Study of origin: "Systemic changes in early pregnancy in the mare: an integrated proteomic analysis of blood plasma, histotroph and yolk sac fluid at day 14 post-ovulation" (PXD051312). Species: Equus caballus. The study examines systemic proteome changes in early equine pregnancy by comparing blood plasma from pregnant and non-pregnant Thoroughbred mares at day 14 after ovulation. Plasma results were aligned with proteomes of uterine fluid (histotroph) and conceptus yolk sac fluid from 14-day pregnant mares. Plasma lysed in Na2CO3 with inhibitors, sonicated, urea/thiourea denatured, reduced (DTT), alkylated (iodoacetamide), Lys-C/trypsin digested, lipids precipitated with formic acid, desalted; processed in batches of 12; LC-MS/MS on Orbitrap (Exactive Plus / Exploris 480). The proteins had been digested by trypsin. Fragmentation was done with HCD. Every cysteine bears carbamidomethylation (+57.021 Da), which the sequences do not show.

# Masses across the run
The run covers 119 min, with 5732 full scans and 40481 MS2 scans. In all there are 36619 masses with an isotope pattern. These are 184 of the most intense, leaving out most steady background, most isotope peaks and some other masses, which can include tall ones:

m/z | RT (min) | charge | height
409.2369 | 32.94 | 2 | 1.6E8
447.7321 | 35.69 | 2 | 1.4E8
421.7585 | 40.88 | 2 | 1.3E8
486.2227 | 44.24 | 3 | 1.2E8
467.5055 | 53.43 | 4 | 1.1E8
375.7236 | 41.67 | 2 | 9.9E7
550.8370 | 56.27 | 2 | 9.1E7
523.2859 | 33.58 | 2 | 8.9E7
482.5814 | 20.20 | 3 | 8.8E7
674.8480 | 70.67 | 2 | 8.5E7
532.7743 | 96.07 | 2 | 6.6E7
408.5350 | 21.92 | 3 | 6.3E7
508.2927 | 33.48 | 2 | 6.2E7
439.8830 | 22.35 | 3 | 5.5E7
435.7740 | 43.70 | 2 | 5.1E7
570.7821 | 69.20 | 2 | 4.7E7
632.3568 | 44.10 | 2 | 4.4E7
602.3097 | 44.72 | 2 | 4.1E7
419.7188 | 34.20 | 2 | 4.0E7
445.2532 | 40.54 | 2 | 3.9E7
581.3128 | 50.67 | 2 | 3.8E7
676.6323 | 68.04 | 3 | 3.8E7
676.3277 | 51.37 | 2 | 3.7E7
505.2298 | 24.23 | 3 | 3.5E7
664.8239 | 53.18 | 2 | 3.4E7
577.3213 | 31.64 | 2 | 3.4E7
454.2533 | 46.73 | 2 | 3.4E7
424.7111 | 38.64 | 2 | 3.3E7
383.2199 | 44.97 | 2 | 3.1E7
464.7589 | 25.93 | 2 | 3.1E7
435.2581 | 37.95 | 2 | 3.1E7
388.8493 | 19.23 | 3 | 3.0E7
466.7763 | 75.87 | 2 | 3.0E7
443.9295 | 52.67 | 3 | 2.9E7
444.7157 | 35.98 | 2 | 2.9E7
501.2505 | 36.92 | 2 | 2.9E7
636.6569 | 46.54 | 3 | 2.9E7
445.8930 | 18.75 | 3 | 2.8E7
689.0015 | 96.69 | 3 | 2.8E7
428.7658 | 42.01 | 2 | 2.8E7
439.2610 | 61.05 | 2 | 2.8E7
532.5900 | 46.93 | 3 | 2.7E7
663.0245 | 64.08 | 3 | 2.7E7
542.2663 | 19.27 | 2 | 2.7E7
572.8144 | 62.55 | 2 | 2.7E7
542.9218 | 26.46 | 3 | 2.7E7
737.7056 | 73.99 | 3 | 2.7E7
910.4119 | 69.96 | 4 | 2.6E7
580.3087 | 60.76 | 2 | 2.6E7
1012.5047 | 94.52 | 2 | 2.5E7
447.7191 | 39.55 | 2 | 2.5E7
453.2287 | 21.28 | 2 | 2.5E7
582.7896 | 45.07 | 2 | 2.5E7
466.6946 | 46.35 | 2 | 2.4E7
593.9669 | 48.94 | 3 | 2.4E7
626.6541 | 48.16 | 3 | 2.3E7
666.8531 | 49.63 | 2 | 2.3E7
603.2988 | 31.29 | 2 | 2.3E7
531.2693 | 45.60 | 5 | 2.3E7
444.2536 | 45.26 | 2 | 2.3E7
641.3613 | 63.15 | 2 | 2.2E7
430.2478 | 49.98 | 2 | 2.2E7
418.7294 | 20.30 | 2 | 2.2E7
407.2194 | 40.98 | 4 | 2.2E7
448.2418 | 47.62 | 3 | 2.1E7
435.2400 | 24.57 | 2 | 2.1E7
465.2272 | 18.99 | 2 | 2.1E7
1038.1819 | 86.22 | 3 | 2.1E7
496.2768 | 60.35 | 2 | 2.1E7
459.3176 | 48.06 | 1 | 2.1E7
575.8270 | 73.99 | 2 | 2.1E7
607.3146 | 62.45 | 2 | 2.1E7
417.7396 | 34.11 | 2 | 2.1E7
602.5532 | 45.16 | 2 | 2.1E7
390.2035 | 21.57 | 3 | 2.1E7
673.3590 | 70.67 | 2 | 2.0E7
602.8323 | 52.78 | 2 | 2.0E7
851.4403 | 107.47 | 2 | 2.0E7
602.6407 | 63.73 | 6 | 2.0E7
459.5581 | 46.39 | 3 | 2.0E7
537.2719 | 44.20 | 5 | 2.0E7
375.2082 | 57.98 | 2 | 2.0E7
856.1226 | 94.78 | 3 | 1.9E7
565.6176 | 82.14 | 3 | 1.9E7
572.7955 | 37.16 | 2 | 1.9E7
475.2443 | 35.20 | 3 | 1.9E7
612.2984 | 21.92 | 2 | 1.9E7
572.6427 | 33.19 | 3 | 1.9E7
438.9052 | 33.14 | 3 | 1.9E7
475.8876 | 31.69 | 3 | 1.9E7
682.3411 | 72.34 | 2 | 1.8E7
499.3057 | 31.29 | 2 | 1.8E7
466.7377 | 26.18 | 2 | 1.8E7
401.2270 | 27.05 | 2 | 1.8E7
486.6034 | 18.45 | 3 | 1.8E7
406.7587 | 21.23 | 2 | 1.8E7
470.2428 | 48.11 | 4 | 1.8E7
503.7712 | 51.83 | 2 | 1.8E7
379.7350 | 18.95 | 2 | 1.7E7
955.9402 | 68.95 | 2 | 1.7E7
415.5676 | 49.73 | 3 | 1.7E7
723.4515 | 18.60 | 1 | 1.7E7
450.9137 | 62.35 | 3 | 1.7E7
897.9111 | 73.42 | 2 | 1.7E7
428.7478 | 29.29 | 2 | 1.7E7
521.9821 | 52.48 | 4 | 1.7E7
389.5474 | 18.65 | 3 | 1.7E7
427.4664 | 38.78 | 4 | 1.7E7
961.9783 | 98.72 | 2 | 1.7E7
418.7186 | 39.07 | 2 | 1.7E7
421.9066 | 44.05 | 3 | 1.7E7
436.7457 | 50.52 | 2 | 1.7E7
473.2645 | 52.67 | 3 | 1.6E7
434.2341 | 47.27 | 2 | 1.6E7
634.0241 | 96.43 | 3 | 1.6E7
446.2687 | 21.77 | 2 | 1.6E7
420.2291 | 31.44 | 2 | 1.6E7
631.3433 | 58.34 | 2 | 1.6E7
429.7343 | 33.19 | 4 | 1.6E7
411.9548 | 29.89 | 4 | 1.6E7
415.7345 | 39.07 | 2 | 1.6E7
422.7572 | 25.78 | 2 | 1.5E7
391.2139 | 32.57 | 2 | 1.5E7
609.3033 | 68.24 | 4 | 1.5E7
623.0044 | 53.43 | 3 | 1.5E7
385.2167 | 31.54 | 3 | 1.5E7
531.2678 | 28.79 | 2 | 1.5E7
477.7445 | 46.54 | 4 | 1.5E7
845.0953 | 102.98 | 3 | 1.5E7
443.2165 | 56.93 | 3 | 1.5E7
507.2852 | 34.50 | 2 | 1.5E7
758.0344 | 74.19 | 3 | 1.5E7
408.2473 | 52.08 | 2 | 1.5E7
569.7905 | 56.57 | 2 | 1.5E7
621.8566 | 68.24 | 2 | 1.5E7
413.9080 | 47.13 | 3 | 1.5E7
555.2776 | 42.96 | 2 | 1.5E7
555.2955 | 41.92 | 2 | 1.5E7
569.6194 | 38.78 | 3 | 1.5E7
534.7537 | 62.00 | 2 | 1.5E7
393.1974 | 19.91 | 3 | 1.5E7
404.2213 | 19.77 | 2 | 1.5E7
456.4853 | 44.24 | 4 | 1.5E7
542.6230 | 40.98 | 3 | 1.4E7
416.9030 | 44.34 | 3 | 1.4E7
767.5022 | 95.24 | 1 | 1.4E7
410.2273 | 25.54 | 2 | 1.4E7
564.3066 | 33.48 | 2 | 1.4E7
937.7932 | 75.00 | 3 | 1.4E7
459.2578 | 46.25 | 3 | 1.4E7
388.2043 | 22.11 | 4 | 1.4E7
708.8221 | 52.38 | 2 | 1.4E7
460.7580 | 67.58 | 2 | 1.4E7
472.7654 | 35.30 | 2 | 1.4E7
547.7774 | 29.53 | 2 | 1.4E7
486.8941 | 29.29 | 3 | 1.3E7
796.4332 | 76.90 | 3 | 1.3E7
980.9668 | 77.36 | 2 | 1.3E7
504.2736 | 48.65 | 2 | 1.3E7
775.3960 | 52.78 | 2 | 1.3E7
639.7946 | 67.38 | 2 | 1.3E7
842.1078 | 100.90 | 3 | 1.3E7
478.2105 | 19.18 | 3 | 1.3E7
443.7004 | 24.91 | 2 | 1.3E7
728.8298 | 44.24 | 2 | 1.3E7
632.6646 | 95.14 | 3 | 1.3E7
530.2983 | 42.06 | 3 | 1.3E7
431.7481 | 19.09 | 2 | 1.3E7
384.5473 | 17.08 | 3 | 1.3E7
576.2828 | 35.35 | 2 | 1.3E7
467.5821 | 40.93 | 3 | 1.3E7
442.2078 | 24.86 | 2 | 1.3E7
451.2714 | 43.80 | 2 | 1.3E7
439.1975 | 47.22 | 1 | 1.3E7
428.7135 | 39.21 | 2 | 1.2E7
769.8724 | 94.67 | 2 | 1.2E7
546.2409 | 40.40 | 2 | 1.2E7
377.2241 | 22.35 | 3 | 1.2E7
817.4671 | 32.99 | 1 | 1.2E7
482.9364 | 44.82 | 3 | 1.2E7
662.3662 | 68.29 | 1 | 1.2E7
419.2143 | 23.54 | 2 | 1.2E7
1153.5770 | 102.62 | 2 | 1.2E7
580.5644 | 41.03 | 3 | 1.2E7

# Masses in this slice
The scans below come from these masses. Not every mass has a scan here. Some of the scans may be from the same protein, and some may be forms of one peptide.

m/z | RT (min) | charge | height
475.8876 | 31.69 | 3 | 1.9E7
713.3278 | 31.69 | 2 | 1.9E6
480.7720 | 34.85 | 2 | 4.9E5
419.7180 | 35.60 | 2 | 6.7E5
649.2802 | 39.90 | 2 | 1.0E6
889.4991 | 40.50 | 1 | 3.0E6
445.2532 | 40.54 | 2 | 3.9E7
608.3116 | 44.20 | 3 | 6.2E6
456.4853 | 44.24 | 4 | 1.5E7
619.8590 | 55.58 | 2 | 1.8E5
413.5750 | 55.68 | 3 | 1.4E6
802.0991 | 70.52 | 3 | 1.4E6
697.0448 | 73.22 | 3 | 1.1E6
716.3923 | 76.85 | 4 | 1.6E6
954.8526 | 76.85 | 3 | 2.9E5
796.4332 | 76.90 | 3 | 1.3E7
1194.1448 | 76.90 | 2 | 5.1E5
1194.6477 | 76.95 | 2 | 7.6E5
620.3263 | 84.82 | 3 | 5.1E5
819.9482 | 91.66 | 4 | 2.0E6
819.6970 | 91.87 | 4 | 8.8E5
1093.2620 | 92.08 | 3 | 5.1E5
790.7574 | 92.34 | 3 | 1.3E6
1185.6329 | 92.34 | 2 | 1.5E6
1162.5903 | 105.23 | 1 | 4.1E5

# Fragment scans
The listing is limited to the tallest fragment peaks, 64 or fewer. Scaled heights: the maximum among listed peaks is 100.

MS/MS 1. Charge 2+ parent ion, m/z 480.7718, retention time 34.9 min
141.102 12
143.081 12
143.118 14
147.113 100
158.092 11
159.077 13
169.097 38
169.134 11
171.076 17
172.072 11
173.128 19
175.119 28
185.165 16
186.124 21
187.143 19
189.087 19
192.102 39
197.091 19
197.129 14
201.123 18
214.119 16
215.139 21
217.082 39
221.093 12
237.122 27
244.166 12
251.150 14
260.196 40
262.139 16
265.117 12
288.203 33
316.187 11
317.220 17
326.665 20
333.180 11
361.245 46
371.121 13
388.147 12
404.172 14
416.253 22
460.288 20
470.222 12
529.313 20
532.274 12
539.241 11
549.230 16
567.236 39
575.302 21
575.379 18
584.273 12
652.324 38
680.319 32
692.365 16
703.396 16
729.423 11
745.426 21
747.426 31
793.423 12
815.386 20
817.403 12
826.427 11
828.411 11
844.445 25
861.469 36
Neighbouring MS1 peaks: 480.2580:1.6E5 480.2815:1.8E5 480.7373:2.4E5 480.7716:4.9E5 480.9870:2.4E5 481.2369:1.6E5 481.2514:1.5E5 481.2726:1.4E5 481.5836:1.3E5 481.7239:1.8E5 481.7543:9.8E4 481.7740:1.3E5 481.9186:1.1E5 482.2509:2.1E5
Marked peaks: 147.113 y1, 260.196 y2, 361.245 y3, 575.379 y5, 747.426 y7, 861.469 y8, 214.119 b2, 729.423 y7-H2O, 844.445 y8-NH3, 197.091 b2-NH3, 186.124 a2, 316.187 internal TIT, 388.147 internal NGDT
Putative peptide: VNGDTITIK (confidence 0.99)
Protein: Heart-type fatty acid-binding protein (FABP3, Q9XSI5)

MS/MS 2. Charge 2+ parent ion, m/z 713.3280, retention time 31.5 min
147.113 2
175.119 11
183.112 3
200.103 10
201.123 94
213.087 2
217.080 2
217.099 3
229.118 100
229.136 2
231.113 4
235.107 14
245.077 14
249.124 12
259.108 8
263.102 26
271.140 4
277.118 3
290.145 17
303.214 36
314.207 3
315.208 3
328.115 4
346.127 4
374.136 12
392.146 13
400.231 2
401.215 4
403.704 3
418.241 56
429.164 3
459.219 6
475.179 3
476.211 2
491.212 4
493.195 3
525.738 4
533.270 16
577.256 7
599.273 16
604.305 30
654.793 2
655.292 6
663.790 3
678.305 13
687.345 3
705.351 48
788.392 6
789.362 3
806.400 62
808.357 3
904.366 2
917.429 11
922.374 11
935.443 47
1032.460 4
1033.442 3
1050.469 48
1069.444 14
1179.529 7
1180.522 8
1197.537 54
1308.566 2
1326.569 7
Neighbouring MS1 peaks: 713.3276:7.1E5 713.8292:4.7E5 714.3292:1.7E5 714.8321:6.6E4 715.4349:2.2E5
Marked peaks: 147.113 y1, 303.214 y2, 418.241 y3, 533.270 y4, 604.305 y5, 705.351 y6, 806.400 y7, 403.704 y7++, 935.443 y8, 1050.469 y9, 525.738 y9++, 1197.537 y10, 599.273 y10++, 1326.569 y11, 663.790 y11++, 229.118 b2, 491.212 b4, 400.231 y3-H2O, 401.215 y3-NH3, 687.345 y6-H2O, 788.392 y7-H2O, 917.429 y8-H2O, 459.219 y8-H2O++, 1032.460 y9-H2O, 1033.442 y9-NH3, 1179.529 y10-H2O, 1308.566 y11-H2O, 654.793 y11-H2O++, 201.123 a2, 217.080 internal DE-CO, 235.107 internal FD-CO, 245.077 internal DE, 249.124 internal EF-CO, 259.108 internal EF-H2O, 263.102 internal FD, 277.118 internal EF, 328.115 internal DET-H2O, 346.127 internal DET, 374.136 internal EFD-H2O, 392.146 internal EFD, 493.195 internal FDET, 1180.522 y10-H2O M+1
Putative peptide: VEFDETTADDRK (confidence 0.99)
Protein: Heart-type fatty acid-binding protein (FABP3, Q9XSI5)

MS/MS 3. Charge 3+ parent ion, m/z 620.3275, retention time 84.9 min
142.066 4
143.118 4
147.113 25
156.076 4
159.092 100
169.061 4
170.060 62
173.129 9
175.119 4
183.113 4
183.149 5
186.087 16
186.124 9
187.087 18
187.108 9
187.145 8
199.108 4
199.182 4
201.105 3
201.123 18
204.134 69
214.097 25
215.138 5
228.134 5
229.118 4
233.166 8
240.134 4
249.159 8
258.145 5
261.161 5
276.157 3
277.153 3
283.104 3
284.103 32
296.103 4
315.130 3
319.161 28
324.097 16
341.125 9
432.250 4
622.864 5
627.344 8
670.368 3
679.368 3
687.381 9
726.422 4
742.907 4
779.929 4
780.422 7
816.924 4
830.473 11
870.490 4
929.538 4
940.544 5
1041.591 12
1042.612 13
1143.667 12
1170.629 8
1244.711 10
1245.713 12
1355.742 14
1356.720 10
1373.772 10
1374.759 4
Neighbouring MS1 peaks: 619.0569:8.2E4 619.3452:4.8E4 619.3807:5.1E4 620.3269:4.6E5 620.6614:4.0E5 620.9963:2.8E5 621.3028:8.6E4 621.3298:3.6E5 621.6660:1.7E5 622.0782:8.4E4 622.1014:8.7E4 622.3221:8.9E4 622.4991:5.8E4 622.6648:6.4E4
Marked peaks: 147.113 y1, 204.134 y2, 319.161 y3, 432.250 y4, 830.473 y7, 929.538 y8, 1042.612 y9, 1143.667 y10, 1244.711 y11, 622.864 y11++, 1373.772 y12, 687.381 y12++, 779.929 y14++, 186.124 y2-H2O, 187.108 y2-NH3, 1355.742 y12-H2O, 1356.720 y12-NH3, 742.907 y13-NH3++, 284.103 b2-NH3, 341.125 b3-NH3, 186.087 internal GQ, 187.145 internal TL-CO, 201.123 internal ID-CO, 215.138 internal TL, 229.118 internal ID, 315.130 internal GQE, 159.092 immonium W, 1245.713 y11 M+1
Putative peptide: WNGQETTLVRELIDGK (confidence 0.99)
Protein: Heart-type fatty acid-binding protein (FABP3, Q9XSI5)

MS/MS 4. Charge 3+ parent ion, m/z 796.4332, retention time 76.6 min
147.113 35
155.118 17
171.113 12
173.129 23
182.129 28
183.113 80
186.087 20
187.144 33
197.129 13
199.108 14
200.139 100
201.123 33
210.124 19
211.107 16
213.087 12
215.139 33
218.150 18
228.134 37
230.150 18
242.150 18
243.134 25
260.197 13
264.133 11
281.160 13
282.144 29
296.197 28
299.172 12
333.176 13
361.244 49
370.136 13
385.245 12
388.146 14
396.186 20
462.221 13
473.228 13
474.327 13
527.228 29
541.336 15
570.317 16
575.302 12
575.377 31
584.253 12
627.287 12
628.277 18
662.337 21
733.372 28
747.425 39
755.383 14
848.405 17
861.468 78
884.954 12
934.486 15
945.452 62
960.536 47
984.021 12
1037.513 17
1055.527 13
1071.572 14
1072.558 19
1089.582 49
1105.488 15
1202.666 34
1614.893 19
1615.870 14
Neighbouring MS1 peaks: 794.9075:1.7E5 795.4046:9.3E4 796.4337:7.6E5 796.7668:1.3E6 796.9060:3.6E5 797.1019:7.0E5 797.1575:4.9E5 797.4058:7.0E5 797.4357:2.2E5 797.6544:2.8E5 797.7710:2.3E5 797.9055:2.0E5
Against scan 1, the neutral mass is about 1426.75 Da heavier. Shared peaks include that scan's y1, y2, y3, y5, y7 and y8.
Marked peaks: 147.113 y1, 260.197 y2, 361.244 y3, 474.327 y4, 575.377 y5, 747.425 y7, 861.468 y8, 960.536 y9, 1089.582 y10, 1202.666 y11, 1614.893 y15, 228.134 b2, 299.172 b3, 1071.572 y10-H2O, 210.124 b2-H2O, 211.107 b2-NH3, 281.160 b3-H2O, 282.144 b3-NH3, 396.186 b4-NH3, 527.228 b5-NH3, 627.287 b6-H2O, 628.277 b6-NH3, 755.383 b7-H2O, 1055.527 b10-NH3, 200.139 a2, 171.113 internal VA, 186.087 internal AN, 187.144 internal TI-CO, 197.129 internal TI-H2O, 199.108 internal PT, 215.139 internal TI, 230.150 internal TK, 243.134 internal IE, 388.146 internal NGDT
Putative peptide: QVANMTKPTTIIEVNGDTITIK (confidence 0.99)
Protein: Heart-type fatty acid-binding protein (FABP3, Q9XSI5)

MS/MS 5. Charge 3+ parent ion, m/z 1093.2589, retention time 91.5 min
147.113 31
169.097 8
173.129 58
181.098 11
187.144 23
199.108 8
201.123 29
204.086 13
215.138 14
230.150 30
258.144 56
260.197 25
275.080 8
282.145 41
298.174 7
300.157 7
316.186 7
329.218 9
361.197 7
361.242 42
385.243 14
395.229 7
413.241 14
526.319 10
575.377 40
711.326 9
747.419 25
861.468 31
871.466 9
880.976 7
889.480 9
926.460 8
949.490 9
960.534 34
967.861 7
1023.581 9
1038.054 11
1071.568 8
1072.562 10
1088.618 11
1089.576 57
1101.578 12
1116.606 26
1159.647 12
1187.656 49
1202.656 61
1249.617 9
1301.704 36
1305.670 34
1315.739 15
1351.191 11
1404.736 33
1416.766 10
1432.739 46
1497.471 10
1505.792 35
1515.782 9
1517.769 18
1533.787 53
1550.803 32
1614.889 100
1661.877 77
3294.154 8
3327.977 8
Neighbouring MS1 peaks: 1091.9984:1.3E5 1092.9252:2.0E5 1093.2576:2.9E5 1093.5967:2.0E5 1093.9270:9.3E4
Marked peaks: 147.113 y1, 260.197 y2, 361.242 y3, 575.377 y5, 747.419 y7, 861.468 y8, 960.534 y9, 1089.576 y10, 1202.656 y11, 1315.739 y12, 1614.889 y15, 201.123 b2, 258.144 b3, 889.480 b9, 1116.606 b11, 1187.656 b12, 1301.704 b13, 1432.739 b14, 1533.787 b15, 1661.877 b16, 1351.191 b26++, 1071.568 y10-H2O, 1072.562 y10-NH3, 871.466 b9-H2O, 1515.782 b15-H2O, 173.129 a2, 230.150 a3, 1088.618 a11, 1404.736 a14, 1505.792 a15, 181.098 internal PT-H2O, 187.144 internal TI-CO, 199.108 internal PT, 215.138 internal TI, 282.145 internal PTT-H2O, 298.174 internal TTI-H2O, 300.157 internal PTT, 316.186 internal TTI, 413.241 internal PTTI, 526.319 internal PTTII
Putative peptide: SIGVGFATRQVANMTKPTTIIEVNGDTITIK at M+2 (confidence 0.99)
Protein: Heart-type fatty acid-binding protein (FABP3, Q9XSI5)

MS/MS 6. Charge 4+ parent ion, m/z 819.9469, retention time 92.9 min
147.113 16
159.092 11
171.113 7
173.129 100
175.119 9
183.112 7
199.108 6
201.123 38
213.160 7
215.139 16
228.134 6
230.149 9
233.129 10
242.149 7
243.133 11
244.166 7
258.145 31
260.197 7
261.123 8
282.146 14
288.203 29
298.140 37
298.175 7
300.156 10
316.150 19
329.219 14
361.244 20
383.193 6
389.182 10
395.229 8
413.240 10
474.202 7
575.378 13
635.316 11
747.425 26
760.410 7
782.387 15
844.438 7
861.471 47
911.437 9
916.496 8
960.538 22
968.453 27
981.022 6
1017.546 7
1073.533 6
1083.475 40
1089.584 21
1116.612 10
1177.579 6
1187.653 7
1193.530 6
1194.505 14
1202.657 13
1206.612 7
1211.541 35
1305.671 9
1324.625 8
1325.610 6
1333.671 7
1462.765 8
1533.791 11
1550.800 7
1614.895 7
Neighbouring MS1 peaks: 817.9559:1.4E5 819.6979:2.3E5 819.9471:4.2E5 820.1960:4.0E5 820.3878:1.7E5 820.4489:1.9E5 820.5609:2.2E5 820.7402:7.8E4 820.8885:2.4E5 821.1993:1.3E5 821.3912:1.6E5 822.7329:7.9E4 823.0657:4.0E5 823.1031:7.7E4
Marked peaks: 147.113 y1, 260.197 y2, 361.244 y3, 575.378 y5, 747.425 y7, 861.471 y8, 960.538 y9, 1089.584 y10, 1202.657 y11, 1614.895 y15, 201.123 b2, 258.145 b3, 1017.546 b10, 1116.612 b11, 1187.653 b12, 1533.791 b15, 981.022 b19++, 844.438 y8-NH3, 183.112 b2-H2O, 173.129 a2, 230.149 a3, 171.113 internal IG, 199.108 internal PT, 215.139 internal TI, 228.134 internal QV, 243.133 internal IE, 282.146 internal PTT-H2O, 300.156 internal PTT, 413.240 internal PTTI
Putative peptide: SIGVGFATRQVANMTKPTTIIEVNGDTITIK at M+1 (confidence 0.99)
Protein: Heart-type fatty acid-binding protein (FABP3, Q9XSI5)

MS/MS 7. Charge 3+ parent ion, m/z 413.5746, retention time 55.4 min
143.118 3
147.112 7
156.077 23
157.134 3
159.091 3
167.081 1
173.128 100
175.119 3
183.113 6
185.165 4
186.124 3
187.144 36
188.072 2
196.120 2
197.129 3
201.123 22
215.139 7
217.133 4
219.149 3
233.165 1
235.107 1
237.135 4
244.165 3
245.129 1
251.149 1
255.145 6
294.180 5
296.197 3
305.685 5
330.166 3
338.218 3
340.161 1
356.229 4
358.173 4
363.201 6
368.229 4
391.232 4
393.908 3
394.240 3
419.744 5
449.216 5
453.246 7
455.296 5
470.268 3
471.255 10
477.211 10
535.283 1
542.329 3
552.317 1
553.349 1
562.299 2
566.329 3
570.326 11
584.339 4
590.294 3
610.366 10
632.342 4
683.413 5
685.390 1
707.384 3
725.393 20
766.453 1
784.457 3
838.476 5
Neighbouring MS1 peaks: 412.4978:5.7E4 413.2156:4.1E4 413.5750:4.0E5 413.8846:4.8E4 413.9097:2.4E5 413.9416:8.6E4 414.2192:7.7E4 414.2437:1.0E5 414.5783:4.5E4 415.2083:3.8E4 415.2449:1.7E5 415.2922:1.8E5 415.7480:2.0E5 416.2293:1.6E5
Marked peaks: 156.077 y1, 255.145 y2, 368.229 y3, 553.349 y5, 610.366 y6, 305.685 y6++, 725.393 y7, 363.201 y7++, 838.476 y8, 419.744 y8++, 470.268 y9++, 201.123 b2, 542.329 b11++, 237.135 y2-H2O, 707.384 y7-H2O, 183.113 b2-H2O, 173.128 a2, 186.124 internal GK, 187.144 internal TL-CO, 197.129 internal TL-H2O, 215.139 internal TL, 330.166 internal TLD, 356.229 internal GGKL, 358.173 internal DGGK
Putative peptide: SLVTLDGGKLVH (confidence 0.99)
Protein: Heart-type fatty acid-binding protein (FABP3, Q9XSI5)

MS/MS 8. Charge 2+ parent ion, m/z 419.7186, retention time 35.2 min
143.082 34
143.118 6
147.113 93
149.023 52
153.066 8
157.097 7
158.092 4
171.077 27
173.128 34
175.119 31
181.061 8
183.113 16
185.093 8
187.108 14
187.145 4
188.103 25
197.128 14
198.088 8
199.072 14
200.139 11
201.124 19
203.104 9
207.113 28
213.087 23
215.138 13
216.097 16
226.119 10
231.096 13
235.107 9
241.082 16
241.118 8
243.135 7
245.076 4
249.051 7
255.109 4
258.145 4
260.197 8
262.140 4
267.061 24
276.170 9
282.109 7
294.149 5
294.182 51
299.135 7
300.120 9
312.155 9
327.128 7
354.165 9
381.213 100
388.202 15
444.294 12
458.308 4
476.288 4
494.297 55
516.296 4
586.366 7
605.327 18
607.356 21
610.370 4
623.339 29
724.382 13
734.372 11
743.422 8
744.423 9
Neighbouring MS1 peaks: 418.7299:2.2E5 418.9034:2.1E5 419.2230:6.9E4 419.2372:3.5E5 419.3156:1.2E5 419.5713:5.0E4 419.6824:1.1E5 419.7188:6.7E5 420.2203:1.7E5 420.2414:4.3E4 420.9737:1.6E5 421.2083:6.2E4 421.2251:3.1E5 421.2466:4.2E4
Marked peaks: 147.113 y1, 294.182 y2, 381.213 y3, 494.297 y4, 623.339 y5, 724.382 y6, 216.097 b2, 276.170 y2-H2O, 476.288 y4-H2O, 605.327 y5-H2O, 198.088 b2-H2O, 199.072 b2-NH3, 327.128 b3-H2O, 188.103 a2, 173.128 internal IS-CO, 183.113 internal IS-H2O, 201.124 internal IS, 203.104 internal TE-CO, 207.113 internal SF-CO, 213.087 internal TE-H2O, 215.138 internal EI-CO, 231.096 internal TE, 235.107 internal SF, 243.135 internal EI
Putative peptide: NTEISFK (confidence 0.99)
Protein: Heart-type fatty acid-binding protein (FABP3, Q9XSI5)

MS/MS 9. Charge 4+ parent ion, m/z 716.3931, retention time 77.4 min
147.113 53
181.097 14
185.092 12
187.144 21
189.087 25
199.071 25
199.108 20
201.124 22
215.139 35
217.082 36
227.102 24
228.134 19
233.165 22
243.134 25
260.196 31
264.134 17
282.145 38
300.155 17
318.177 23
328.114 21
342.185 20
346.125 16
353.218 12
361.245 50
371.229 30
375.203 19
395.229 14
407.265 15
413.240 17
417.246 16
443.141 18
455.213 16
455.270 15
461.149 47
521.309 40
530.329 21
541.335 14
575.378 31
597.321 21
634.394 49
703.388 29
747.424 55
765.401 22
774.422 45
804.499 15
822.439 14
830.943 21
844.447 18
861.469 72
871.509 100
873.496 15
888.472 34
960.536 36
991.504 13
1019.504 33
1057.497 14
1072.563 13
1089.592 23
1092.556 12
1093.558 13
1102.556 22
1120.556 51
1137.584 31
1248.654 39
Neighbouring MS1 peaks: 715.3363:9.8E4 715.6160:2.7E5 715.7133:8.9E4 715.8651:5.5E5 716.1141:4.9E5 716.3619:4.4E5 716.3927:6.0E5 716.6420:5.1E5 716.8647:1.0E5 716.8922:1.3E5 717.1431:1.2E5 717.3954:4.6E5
Against scan 4, this peptide measures about 475.27 Da heavier. Recurring here: scan 4's y1, y2, y3, y5, y7, y8, y9 and y10. Shifted by that mass: that scan's b2 to 703.388 (b6 here), b3 to 774.422 (b7 here).
Marked peaks: 147.113 y1, 260.196 y2, 361.245 y3, 575.378 y5, 747.424 y7, 861.469 y8, 960.536 y9, 1089.592 y10, 703.388 b6, 774.422 b7, 888.472 b8, 1019.504 b9, 1120.556 b10, 1248.654 b11, 830.943 b15++, 844.447 y8-NH3, 1072.563 y10-NH3, 1102.556 b10-H2O, 765.401 b14-H2O++, 822.439 b15-NH3++, 1092.556 a10, 181.097 internal PT-H2O, 187.144 internal TI-CO, 189.087 internal DT-CO, 199.071 internal DT-H2O, 199.108 internal PT, 215.139 internal TI, 217.082 internal DT, 228.134 internal QV, 243.134 internal IE, 282.145 internal PTT-H2O, 300.155 internal PTT, 413.240 internal PTTI, 455.270 internal RQVA, 1093.558 a10 M+1
Putative peptide: FATRQVANMTKPTTIIEVNGDTITIK (confidence 0.99)
Protein: Heart-type fatty acid-binding protein (FABP3, Q9XSI5)

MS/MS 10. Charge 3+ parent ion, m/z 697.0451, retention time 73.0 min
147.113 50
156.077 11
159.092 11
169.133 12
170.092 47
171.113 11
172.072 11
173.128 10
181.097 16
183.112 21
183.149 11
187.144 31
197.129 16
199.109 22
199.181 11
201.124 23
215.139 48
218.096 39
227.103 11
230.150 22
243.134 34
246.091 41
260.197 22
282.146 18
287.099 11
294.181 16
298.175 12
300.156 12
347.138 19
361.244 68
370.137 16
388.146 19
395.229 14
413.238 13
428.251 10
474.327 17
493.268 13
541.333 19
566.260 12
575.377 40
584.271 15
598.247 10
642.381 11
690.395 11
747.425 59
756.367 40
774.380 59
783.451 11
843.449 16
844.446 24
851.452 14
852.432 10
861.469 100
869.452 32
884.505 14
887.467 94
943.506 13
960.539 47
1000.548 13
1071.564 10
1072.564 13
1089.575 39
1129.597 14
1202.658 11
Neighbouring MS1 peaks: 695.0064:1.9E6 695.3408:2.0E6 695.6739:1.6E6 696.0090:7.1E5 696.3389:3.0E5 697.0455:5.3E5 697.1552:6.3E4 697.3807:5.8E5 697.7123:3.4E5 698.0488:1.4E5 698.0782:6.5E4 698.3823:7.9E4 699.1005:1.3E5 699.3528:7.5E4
Relative to scan 4, the neutral mass is about 298.16 Da lighter. The peaks in common include that scan's y3, y4, y5, y7, y8, y9, y10 and y11.
Marked peaks: 147.113 y1, 260.197 y2, 361.244 y3, 474.327 y4, 575.377 y5, 690.395 y6, 747.425 y7, 861.469 y8, 960.539 y9, 1089.575 y10, 1202.658 y11, 246.091 b2, 347.138 b3, 774.380 b7, 887.467 b8, 1000.548 b9, 1129.597 b10, 843.449 y8-H2O, 844.446 y8-NH3, 943.506 y9-NH3, 1071.564 y10-H2O, 1072.564 y10-NH3, 756.367 b7-H2O, 869.452 b8-H2O, 218.096 a2, 171.113 internal PT-CO, 172.072 internal NG, 181.097 internal PT-H2O, 187.144 internal TI-CO, 197.129 internal TI-H2O, 199.109 internal PT, 215.139 internal TI, 230.150 internal TK, 243.134 internal IE, 282.146 internal PTT-H2O, 287.099 internal NGD, 300.156 internal PTT, 388.146 internal NGDT, 413.238 internal PTTI, 428.251 internal TKPT
Putative peptide: NMTKPTTIIEVNGDTITIK (confidence 0.99)
Protein: Heart-type fatty acid-binding protein (FABP3, Q9XSI5)

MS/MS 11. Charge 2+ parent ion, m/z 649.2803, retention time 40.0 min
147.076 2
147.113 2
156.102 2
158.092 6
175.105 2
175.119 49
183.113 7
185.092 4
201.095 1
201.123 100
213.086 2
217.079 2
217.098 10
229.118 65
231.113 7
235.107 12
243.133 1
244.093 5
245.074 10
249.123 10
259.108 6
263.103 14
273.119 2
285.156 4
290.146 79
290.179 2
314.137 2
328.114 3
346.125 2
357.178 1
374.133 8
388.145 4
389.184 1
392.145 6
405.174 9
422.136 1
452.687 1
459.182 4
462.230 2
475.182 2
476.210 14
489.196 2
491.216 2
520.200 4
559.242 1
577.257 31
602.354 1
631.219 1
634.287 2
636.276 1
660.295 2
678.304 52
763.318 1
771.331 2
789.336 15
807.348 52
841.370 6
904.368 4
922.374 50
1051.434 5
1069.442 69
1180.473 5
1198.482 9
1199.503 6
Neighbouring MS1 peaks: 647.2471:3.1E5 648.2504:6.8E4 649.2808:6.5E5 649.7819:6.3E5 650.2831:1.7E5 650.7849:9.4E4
Relative to scan 2, the neutral mass is about 128.10 Da lighter. Recurring here: scan 2's b2 and b4. Shifted by that mass: scan 2's y2 to 175.119 (y1 here), y3 to 290.146 (y2 here), y4 to 405.174 (y3 here), y5 to 476.210 (y4 here), y6 to 577.257 (y5 here).
Marked peaks: 175.119 y1, 290.146 y2, 405.174 y3, 476.210 y4, 577.257 y5, 678.304 y6, 807.348 y7, 922.374 y8, 1069.442 y9, 1198.482 y10, 229.118 b2, 491.216 b4, 158.092 y1-NH3, 273.119 y2-NH3, 388.145 y3-NH3, 459.182 y4-NH3, 559.242 y5-H2O, 660.295 y6-H2O, 789.336 y7-H2O, 904.368 y8-H2O, 452.687 y8-H2O++, 1051.434 y9-H2O, 1180.473 y10-H2O, 201.123 a2, 235.107 internal FD-CO, 245.074 internal DE, 263.103 internal FD, 328.114 internal DET-H2O, 346.125 internal DET, 374.133 internal EFD-H2O, 392.145 internal EFD
Putative peptide: VEFDETTADDR (confidence 0.99)
Protein: Heart-type fatty acid-binding protein (FABP3, Q9XSI5)

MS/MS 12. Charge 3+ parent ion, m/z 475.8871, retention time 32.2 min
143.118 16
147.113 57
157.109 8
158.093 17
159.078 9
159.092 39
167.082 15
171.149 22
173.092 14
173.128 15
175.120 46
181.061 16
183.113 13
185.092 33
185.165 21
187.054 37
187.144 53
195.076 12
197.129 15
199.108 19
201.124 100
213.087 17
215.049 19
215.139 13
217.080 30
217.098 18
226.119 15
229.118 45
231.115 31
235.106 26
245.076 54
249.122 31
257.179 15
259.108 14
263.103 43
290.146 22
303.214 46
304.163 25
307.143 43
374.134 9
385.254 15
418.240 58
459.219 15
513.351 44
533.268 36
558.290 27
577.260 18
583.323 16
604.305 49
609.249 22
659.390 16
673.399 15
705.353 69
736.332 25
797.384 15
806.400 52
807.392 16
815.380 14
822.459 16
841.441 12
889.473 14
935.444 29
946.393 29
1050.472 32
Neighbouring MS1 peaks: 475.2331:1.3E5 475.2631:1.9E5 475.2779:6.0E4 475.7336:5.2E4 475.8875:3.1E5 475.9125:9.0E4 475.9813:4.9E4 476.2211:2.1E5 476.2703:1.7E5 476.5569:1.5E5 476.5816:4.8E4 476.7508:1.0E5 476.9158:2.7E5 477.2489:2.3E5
Same neutral mass as scan 2, at another charge. Shared peaks include that scan's y2, y3, y4, y5, y6, y7, y8 and y9.
Marked peaks: 147.113 y1, 303.214 y2, 418.240 y3, 533.268 y4, 604.305 y5, 705.353 y6, 806.400 y7, 935.444 y8, 1050.472 y9, 229.118 b2, 459.219 y8-H2O++, 201.124 a2
Putative peptide: VEFDETTADDRK (confidence 0.99)
Protein: Heart-type fatty acid-binding protein (FABP3, Q9XSI5)

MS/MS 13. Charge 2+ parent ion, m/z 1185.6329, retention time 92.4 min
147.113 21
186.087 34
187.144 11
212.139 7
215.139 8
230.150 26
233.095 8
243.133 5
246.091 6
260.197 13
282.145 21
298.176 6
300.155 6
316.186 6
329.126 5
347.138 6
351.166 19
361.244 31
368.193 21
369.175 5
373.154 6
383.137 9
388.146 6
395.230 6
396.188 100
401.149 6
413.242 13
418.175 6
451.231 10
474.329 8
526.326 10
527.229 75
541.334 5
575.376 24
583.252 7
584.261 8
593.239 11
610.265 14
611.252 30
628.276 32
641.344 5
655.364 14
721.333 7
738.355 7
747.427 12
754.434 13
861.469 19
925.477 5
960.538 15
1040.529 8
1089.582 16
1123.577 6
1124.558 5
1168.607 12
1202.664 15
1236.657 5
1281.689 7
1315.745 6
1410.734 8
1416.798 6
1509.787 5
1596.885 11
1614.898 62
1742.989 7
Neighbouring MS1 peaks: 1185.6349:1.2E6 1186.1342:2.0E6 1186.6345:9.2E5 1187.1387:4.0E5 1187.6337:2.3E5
Relative to scan 4, this peptide measures about 17.03 Da lighter. Recurring here: that scan's y4, y5, y7, y8, y9, y10, y11 and y15. Moved by the same mass: scan 4's b3 to 282.145.
Marked peaks: 147.113 y1, 260.197 y2, 361.244 y3, 474.329 y4, 575.376 y5, 747.427 y7, 861.469 y8, 960.538 y9, 1089.582 y10, 1202.664 y11, 1315.745 y12, 1416.798 y13, 1614.898 y15, 1742.989 y16, 282.145 b3, 396.188 b4, 527.229 b5, 628.276 b6, 1168.607 b11, 1281.689 b12, 641.344 b12++, 1410.734 b13, 1509.787 b14, 1596.885 y15-H2O, 610.265 b6-H2O, 611.252 b6-NH3, 738.355 b7-H2O, 368.193 a4, 186.087 internal AN, 187.144 internal TI-CO, 212.139 internal TK-H2O, 215.139 internal TI, 230.150 internal TK, 233.095 internal MT, 243.133 internal IE, 246.091 internal NM, 298.176 internal TTI-H2O, 300.155 internal PTT, 316.186 internal TTI, 329.126 internal NMT-H2O, 347.138 internal NMT, 388.146 internal NGDT, 413.242 internal PTTI, 418.175 internal ANMT, 526.326 internal PTTII, 655.364 internal PTTIIE
Putative peptide: (-17.03)-QVANMTKPTTIIEVNGDTITIK (confidence 0.99)
Protein: Heart-type fatty acid-binding protein (FABP3, Q9XSI5)

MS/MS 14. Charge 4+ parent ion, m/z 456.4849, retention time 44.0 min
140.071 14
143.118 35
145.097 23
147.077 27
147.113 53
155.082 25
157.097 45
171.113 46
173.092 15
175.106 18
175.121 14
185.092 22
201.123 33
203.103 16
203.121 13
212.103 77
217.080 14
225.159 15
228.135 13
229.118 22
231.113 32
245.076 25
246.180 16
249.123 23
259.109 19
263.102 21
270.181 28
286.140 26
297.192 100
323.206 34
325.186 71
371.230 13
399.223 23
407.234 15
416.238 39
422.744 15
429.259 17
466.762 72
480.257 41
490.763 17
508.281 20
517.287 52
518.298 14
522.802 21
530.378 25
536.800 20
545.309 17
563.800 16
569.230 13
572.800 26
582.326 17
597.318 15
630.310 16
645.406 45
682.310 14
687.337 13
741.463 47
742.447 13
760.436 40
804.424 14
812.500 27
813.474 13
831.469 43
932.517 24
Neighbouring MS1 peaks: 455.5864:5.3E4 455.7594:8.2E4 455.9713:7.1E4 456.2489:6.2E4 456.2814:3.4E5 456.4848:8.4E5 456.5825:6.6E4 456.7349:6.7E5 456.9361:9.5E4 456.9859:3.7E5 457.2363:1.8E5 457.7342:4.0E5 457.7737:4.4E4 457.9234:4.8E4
Marked peaks: 147.113 y1, 246.180 y2, 530.378 y4, 645.406 y5, 323.206 y5++, 760.436 y6, 831.469 y7, 416.238 y7++, 932.517 y8, 466.762 y8++, 517.287 y9++, 171.113 b2, 270.181 b3, 399.223 b4, 407.234 y7-H2O++, 508.281 y9-H2O++, 572.800 y10-H2O++, 630.310 y11-H2O++, 143.118 a2, 371.230 a4, 286.140 internal GVE
Putative peptide: LGVEFDETTADDRKVK (confidence 0.99)
Protein: Heart-type fatty acid-binding protein (FABP3, Q9XSI5)

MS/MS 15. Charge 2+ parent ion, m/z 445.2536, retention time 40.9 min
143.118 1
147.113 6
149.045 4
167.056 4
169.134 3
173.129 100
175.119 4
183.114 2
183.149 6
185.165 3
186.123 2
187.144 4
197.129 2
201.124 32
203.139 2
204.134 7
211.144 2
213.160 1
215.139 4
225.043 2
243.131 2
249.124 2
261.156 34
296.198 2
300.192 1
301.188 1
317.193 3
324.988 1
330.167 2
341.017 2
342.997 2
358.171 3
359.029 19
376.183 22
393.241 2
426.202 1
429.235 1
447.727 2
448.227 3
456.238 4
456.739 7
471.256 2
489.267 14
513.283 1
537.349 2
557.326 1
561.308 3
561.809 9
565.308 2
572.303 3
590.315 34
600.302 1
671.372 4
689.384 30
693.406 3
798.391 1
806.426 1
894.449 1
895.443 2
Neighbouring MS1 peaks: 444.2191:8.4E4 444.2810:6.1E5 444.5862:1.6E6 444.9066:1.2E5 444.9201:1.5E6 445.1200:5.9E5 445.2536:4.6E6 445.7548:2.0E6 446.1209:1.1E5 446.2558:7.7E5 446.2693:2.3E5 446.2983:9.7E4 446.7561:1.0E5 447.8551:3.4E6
Against scan 7, this peptide measures about 349.21 Da lighter. The peaks in common include that scan's b2. Shifted by that mass: that scan's y5 to 204.134 (y2 here), y6 to 261.156 (y3 here), y7 to 376.183 (y4 here), y8 to 489.267 (y5 here).
Marked peaks: 147.113 y1, 204.134 y2, 261.156 y3, 376.183 y4, 489.267 y5, 590.315 y6, 689.384 y7, 201.124 b2, 300.192 b3, 186.123 y2-H2O, 358.171 y4-H2O, 471.256 y5-H2O, 572.303 y6-H2O, 671.372 y7-H2O, 183.114 b2-H2O, 173.129 a2, 185.165 internal LV-CO, 187.144 internal TL-CO, 197.129 internal TL-H2O, 213.160 internal LV, 215.139 internal TL, 330.167 internal TLD, 429.235 internal VTLD
Putative peptide: SLVTLDGGK (confidence 0.99)
Protein: Heart-type fatty acid-binding protein (FABP3, Q9XSI5)

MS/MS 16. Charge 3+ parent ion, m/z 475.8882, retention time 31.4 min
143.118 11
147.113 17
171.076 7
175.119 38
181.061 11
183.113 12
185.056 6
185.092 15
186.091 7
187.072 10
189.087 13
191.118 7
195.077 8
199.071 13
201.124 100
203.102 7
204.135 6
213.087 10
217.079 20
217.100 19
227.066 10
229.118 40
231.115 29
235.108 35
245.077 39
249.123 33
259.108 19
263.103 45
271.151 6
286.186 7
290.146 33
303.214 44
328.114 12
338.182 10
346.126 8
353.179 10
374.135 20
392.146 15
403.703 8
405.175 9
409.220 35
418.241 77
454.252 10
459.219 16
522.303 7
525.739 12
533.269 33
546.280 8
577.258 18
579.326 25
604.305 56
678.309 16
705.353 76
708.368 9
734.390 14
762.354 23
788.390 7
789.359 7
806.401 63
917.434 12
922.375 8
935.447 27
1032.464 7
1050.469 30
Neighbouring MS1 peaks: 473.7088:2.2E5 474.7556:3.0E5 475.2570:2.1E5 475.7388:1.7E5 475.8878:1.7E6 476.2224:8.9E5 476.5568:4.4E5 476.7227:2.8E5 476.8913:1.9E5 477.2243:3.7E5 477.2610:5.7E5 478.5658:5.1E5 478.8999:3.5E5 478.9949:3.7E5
Same neutral mass as scan 2, at another charge and at about the same time. Shared peaks include that scan's y4, y5, y6, y7, y7++, y8, y9 and y9++.
Marked peaks: 147.113 y1, 303.214 y2, 418.241 y3, 533.269 y4, 604.305 y5, 705.353 y6, 353.179 y6++, 806.401 y7, 403.703 y7++, 935.447 y8, 1050.469 y9, 525.739 y9++, 229.118 b2, 286.186 y2-NH3, 788.390 y7-H2O, 917.434 y8-H2O, 459.219 y8-H2O++, 1032.464 y9-H2O, 201.124 a2, 185.092 internal TT-H2O, 187.072 internal AD, 203.102 internal TT, 227.066 internal DE-H2O, 235.108 internal FD-CO, 245.077 internal DE, 263.103 internal FD, 328.114 internal DET-H2O, 346.126 internal DET, 374.135 internal EFD-H2O, 392.146 internal EFD
Putative peptide: VEFDETTADDRK (confidence 0.99)
Protein: Heart-type fatty acid-binding protein (FABP3, Q9XSI5)

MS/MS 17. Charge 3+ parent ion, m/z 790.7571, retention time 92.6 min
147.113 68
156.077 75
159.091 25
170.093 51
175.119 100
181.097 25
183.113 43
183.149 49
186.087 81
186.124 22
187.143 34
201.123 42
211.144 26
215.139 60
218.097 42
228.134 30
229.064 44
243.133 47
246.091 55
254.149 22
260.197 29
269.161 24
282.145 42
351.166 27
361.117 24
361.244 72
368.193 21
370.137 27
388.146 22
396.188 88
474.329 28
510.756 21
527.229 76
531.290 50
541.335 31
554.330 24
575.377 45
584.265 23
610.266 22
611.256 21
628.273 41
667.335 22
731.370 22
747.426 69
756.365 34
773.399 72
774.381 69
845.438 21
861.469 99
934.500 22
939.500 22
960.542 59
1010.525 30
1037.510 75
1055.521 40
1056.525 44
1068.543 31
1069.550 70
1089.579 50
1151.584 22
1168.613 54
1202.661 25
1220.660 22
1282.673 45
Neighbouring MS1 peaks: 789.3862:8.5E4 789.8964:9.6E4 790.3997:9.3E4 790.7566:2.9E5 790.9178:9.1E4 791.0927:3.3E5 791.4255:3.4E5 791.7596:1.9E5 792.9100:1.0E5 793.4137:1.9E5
The same neutral mass as scan 13, in a different charge state and at about the same time. The peaks in common include scan 13's y3, y4, y5, y7, y8, y9, y10 and y11.
Marked peaks: 147.113 y1, 260.197 y2, 361.244 y3, 474.329 y4, 575.377 y5, 747.426 y7, 861.469 y8, 960.542 y9, 1089.579 y10, 1202.661 y11, 282.145 b3, 396.188 b4, 527.229 b5, 628.273 b6, 756.365 b7, 1055.521 b10, 1168.613 b11, 610.266 b6-H2O, 1037.510 b10-H2O, 1151.584 b11-NH3, 183.113 a2, 254.149 a3, 368.193 a4, 186.087 internal AN, 187.143 internal TI-CO, 215.139 internal TI, 218.097 internal NM-CO, 243.133 internal IE, 246.091 internal NM, 388.146 internal NGDT, 1056.525 b10 M+1
Putative peptide: (-17.03)-QVANMTKPTTIIEVNGDTITIK (confidence 0.99)
Protein: Heart-type fatty acid-binding protein (FABP3, Q9XSI5)

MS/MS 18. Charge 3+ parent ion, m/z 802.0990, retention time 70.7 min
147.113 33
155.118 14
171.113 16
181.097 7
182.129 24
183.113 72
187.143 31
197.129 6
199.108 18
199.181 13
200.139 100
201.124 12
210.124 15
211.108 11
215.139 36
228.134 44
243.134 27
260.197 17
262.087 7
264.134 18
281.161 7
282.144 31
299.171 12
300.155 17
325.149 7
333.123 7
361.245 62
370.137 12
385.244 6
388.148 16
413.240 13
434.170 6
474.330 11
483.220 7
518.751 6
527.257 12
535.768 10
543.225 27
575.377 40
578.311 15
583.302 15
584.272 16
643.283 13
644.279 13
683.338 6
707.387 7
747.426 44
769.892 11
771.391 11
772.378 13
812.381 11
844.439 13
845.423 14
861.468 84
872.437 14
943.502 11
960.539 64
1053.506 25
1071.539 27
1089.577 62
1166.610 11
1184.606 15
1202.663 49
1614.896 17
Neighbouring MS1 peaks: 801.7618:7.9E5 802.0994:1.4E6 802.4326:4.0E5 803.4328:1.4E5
Marked peaks: 147.113 y1, 260.197 y2, 361.245 y3, 474.330 y4, 575.377 y5, 747.426 y7, 861.468 y8, 960.539 y9, 1089.577 y10, 1202.663 y11, 1614.896 y15, 228.134 b2, 299.171 b3, 844.439 y8-NH3, 943.502 y9-NH3, 210.124 b2-H2O, 211.108 b2-NH3, 281.161 b3-H2O, 282.144 b3-NH3, 543.225 b5-NH3, 643.283 b6-H2O, 535.768 b10-H2O++, 1184.606 b11-NH3, 200.139 a2, 171.113 internal VA, 181.097 internal PT-H2O, 187.143 internal TI-CO, 197.129 internal TI-H2O, 199.108 internal PT, 215.139 internal TI, 243.134 internal IE, 262.087 internal NM(+15.99), 300.155 internal PTT, 333.123 internal ANM(+15.99), 388.148 internal NGDT, 413.240 internal PTTI, 434.170 internal ANM(+15.99)T
Putative peptide: QVANM(+15.99)TKPTTIIEVNGDTITIK at M+1 (confidence 0.99)
Protein: Heart-type fatty acid-binding protein (FABP3, Q9XSI5)

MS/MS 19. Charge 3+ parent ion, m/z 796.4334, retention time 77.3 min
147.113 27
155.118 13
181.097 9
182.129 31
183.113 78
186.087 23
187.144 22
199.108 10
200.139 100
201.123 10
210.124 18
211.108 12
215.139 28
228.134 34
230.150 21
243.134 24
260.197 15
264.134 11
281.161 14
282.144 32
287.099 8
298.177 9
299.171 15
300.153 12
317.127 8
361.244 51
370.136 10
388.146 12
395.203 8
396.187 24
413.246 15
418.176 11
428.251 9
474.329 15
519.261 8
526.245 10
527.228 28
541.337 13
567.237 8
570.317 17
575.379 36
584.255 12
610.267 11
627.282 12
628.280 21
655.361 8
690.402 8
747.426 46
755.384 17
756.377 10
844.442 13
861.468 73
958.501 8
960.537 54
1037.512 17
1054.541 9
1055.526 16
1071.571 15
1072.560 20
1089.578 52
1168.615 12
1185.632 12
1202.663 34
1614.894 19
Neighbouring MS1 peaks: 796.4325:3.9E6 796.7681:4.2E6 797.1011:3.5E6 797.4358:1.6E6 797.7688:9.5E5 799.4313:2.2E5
The same precursor as scan 4. The peaks in common include that scan's y4, y5, y7, y8, y9, y10, y11 and y15.
Marked peaks: 147.113 y1, 260.197 y2, 361.244 y3, 474.329 y4, 575.379 y5, 690.402 y6, 747.426 y7, 861.468 y8, 960.537 y9, 1089.578 y10, 1202.663 y11, 1614.894 y15, 228.134 b2, 299.171 b3, 1185.632 b11, 844.442 y8-NH3, 1071.571 y10-H2O, 210.124 b2-H2O, 211.108 b2-NH3, 281.161 b3-H2O, 282.144 b3-NH3, 395.203 b4-H2O, 396.187 b4-NH3, 526.245 b5-H2O, 527.228 b5-NH3, 628.280 b6-NH3, 755.384 b7-H2O, 756.377 b7-NH3, 1054.541 b10-H2O, 1055.526 b10-NH3, 200.139 a2, 181.097 internal PT-H2O, 186.087 internal AN, 187.144 internal TI-CO, 199.108 internal PT, 215.139 internal TI, 230.150 internal TK, 243.134 internal IE, 287.099 internal NGD, 300.153 internal PTT, 317.127 internal ANM, 388.146 internal NGDT, 418.176 internal ANMT, 428.251 internal TKPT
Putative peptide: QVANMTKPTTIIEVNGDTITIK (confidence 0.99)
Protein: Heart-type fatty acid-binding protein (FABP3, Q9XSI5)

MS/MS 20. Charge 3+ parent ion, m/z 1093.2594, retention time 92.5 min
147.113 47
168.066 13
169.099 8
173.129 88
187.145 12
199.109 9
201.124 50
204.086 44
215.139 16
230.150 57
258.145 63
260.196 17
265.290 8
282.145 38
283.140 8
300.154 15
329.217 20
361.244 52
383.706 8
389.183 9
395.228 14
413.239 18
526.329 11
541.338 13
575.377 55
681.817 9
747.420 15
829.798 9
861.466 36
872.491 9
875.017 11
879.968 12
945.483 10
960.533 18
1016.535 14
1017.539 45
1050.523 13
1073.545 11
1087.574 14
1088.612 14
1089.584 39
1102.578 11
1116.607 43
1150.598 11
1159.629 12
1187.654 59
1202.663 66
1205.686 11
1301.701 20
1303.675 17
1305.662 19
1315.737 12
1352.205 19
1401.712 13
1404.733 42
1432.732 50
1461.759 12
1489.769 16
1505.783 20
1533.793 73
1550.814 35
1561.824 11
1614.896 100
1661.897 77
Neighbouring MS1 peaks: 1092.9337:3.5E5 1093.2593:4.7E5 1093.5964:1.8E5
Marked peaks: 147.113 y1, 260.196 y2, 361.244 y3, 575.377 y5, 747.420 y7, 861.466 y8, 960.533 y9, 1089.584 y10, 1202.663 y11, 1315.737 y12, 1614.896 y15, 201.124 b2, 258.145 b3, 1017.539 b10, 1116.607 b11, 1187.654 b12, 1301.701 b13, 1432.732 b14, 1533.793 b15, 1661.897 b16, 879.968 b17++, 1401.712 b27++, 173.129 a2, 230.150 a3, 1404.733 a14, 1505.783 a15, 187.145 internal TI-CO, 199.109 internal PT, 215.139 internal TI, 282.145 internal PTT-H2O, 300.154 internal PTT, 413.239 internal PTTI
Putative peptide: SIGVGFATRQVANMTKPTTIIEVNGDTITIK at M+2 (confidence 0.99)
Protein: Heart-type fatty acid-binding protein (FABP3, Q9XSI5)

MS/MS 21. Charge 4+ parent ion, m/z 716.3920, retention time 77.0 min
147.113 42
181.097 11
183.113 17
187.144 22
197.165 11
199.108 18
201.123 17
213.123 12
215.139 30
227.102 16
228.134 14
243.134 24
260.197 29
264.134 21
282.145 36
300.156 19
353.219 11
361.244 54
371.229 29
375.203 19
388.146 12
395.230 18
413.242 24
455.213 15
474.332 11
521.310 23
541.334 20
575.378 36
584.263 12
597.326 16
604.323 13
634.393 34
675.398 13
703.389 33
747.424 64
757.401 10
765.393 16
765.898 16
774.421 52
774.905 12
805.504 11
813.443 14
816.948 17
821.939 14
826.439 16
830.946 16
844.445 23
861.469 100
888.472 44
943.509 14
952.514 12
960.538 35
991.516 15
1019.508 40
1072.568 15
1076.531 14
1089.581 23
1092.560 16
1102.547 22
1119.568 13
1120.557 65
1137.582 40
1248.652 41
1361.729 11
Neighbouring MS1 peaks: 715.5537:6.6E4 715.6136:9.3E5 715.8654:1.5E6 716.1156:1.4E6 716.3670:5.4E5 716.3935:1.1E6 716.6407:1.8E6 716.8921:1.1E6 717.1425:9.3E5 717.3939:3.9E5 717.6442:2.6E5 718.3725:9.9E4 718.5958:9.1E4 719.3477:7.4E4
Same precursor as scan 9 and at about the same time. The peaks in common include scan 9's y1, y2, y3, y5, y7, y8, y9 and y10.
Marked peaks: 147.113 y1, 260.197 y2, 361.244 y3, 474.332 y4, 575.378 y5, 747.424 y7, 861.469 y8, 960.538 y9, 1089.581 y10, 604.323 b5, 703.389 b6, 774.421 b7, 888.472 b8, 1019.508 b9, 1120.557 b10, 1248.652 b11, 830.946 b15++, 844.445 y8-NH3, 943.509 y9-NH3, 757.401 b7-NH3, 1102.547 b10-H2O, 765.393 b14-H2O++, 821.939 b15-H2O++, 675.398 a6, 991.516 a9, 1092.560 a10, 181.097 internal PT-H2O, 187.144 internal TI-CO, 199.108 internal PT, 215.139 internal TI, 228.134 internal QV, 243.134 internal IE, 282.145 internal PTT-H2O, 300.156 internal PTT, 388.146 internal NGDT, 413.242 internal PTTI, 765.898 b14-H2O++ M+1
Putative peptide: FATRQVANMTKPTTIIEVNGDTITIK (confidence 0.99)
Protein: Heart-type fatty acid-binding protein (FABP3, Q9XSI5)

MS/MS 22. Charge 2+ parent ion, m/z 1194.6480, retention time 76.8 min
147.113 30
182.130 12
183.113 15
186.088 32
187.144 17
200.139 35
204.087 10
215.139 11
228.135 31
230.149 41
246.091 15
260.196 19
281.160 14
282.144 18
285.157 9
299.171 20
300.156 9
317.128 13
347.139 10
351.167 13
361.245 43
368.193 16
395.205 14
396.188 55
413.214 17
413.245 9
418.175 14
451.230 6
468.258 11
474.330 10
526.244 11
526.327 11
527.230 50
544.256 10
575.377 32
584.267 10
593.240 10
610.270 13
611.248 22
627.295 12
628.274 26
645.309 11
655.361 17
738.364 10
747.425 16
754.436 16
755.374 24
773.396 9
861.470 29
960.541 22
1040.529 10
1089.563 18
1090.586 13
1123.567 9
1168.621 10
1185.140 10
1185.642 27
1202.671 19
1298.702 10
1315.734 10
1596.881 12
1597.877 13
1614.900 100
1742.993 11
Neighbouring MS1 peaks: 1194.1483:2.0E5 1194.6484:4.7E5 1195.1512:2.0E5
Marked peaks: 147.113 y1, 260.196 y2, 361.245 y3, 474.330 y4, 575.377 y5, 747.425 y7, 861.470 y8, 960.541 y9, 1089.563 y10, 1202.671 y11, 1315.734 y12, 1614.900 y15, 1742.993 y16, 228.135 b2, 299.171 b3, 413.214 b4, 544.256 b5, 645.309 b6, 773.396 b7, 1185.642 b11, 1298.702 b12, 1596.881 y15-H2O, 1597.877 y15-NH3, 281.160 b3-H2O, 282.144 b3-NH3, 395.205 b4-H2O, 396.188 b4-NH3, 526.244 b5-H2O, 527.230 b5-NH3, 627.295 b6-H2O, 628.274 b6-NH3, 1168.621 b11-NH3, 200.139 a2, 1185.140 precursor-H2O++, 186.088 internal AN, 187.144 internal TI-CO, 215.139 internal TI, 230.149 internal TK, 246.091 internal NM, 285.157 internal VAN, 300.156 internal PTT, 317.128 internal ANM, 347.139 internal NMT, 418.175 internal ANMT, 526.327 internal PTTII
Putative peptide: QVANMTKPTTIIEVNGDTITIK at M+1 (confidence 0.99)
Protein: Heart-type fatty acid-binding protein (FABP3, Q9XSI5)

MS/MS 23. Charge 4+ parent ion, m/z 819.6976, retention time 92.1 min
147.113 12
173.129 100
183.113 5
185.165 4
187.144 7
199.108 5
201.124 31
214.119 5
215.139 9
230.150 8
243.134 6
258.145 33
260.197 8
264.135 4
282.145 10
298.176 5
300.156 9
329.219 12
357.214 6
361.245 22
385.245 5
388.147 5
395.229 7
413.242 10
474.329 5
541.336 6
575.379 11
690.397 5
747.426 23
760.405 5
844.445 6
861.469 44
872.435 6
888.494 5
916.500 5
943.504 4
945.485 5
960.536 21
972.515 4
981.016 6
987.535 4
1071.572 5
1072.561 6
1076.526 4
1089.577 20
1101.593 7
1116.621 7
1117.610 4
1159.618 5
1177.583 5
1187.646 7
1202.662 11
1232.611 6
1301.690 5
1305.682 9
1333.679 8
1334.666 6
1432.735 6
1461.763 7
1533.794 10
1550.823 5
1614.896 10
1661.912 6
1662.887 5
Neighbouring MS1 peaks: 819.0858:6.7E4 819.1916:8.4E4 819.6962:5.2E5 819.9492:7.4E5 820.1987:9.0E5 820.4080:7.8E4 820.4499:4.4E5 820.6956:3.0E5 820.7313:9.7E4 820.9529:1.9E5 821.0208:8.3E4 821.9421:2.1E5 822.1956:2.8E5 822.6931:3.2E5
Compared with scan 9, this peptide measures about 413.22 Da heavier. Recurring here: that scan's y1, y2, y3, y5, y7, y8, y9 and y10. Shifted by that mass: scan 9's b6 to 1116.621 (b11 here), b7 to 1187.646 (b12 here), b8 to 1301.690 (b13 here), b9 to 1432.735 (b14 here), b10 to 1533.794 (b15 here).
Marked peaks: 147.113 y1, 260.197 y2, 361.245 y3, 474.329 y4, 575.379 y5, 690.397 y6, 747.426 y7, 861.469 y8, 960.536 y9, 1089.577 y10, 1202.662 y11, 1614.896 y15, 201.124 b2, 258.145 b3, 357.214 b4, 1116.621 b11, 1187.646 b12, 1301.690 b13, 1432.735 b14, 1533.794 b15, 981.016 b19++, 972.515 b28+++, 844.445 y8-NH3, 943.504 y9-NH3, 1071.572 y10-H2O, 1072.561 y10-NH3, 183.113 b2-H2O, 173.129 a2, 230.150 a3, 329.219 a4, 187.144 internal TI-CO, 199.108 internal PT, 214.119 internal VN, 215.139 internal TI, 243.134 internal IE, 282.145 internal PTT-H2O, 300.156 internal PTT, 388.147 internal NGDT, 413.242 internal PTTI
Putative peptide: SIGVGFATRQVANMTKPTTIIEVNGDTITIK (confidence 0.99)
Protein: Heart-type fatty acid-binding protein (FABP3, Q9XSI5)

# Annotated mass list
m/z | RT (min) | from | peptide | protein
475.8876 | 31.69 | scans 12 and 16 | VEFDETTADDRK | FABP3
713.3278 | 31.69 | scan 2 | VEFDETTADDRK | FABP3
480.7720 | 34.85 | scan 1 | VNGDTITIK | FABP3
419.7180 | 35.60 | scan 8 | NTEISFK | FABP3
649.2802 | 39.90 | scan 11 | VEFDETTADDR | FABP3
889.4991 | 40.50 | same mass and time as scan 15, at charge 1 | SLVTLDGGK | FABP3
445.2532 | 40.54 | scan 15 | SLVTLDGGK | FABP3
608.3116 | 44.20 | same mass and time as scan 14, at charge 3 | LGVEFDETTADDRKVK | FABP3
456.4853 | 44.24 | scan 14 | LGVEFDETTADDRKVK | FABP3
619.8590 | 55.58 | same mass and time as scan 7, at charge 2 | SLVTLDGGKLVH | FABP3
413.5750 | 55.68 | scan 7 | SLVTLDGGKLVH | FABP3
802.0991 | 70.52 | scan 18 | QVANM(+15.99)TKPTTIIEVNGDTITIK at M+1 | FABP3
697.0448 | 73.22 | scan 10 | NMTKPTTIIEVNGDTITIK | FABP3
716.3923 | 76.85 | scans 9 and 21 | FATRQVANMTKPTTIIEVNGDTITIK | FABP3
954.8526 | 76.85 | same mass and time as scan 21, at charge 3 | FATRQVANMTKPTTIIEVNGDTITIK | FABP3
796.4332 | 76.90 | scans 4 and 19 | QVANMTKPTTIIEVNGDTITIK | FABP3
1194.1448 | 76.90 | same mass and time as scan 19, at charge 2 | QVANMTKPTTIIEVNGDTITIK | FABP3
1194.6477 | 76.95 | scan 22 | QVANMTKPTTIIEVNGDTITIK at M+1 | FABP3
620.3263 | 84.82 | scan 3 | WNGQETTLVRELIDGK | FABP3
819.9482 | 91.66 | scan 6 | SIGVGFATRQVANMTKPTTIIEVNGDTITIK at M+1 | FABP3
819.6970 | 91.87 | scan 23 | SIGVGFATRQVANMTKPTTIIEVNGDTITIK | FABP3
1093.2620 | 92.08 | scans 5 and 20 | SIGVGFATRQVANMTKPTTIIEVNGDTITIK at M+2 | FABP3
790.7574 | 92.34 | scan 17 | (-17.03)-QVANMTKPTTIIEVNGDTITIK | FABP3
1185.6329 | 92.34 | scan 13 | (-17.03)-QVANMTKPTTIIEVNGDTITIK | FABP3
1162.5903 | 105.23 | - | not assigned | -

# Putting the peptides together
- Scans 1, 2, 3, 4, 5, 6, 7, 8, 9, 10, 11, 12, 13, 14, 15, 16, 17, 18, 19, 20, 21, 22 and 23: 12 peptides of Heart-type fatty acid-binding protein (FABP3, Q9XSI5). These scans cover residues 15-45, 52-86 and 90-105 of its 125 residues.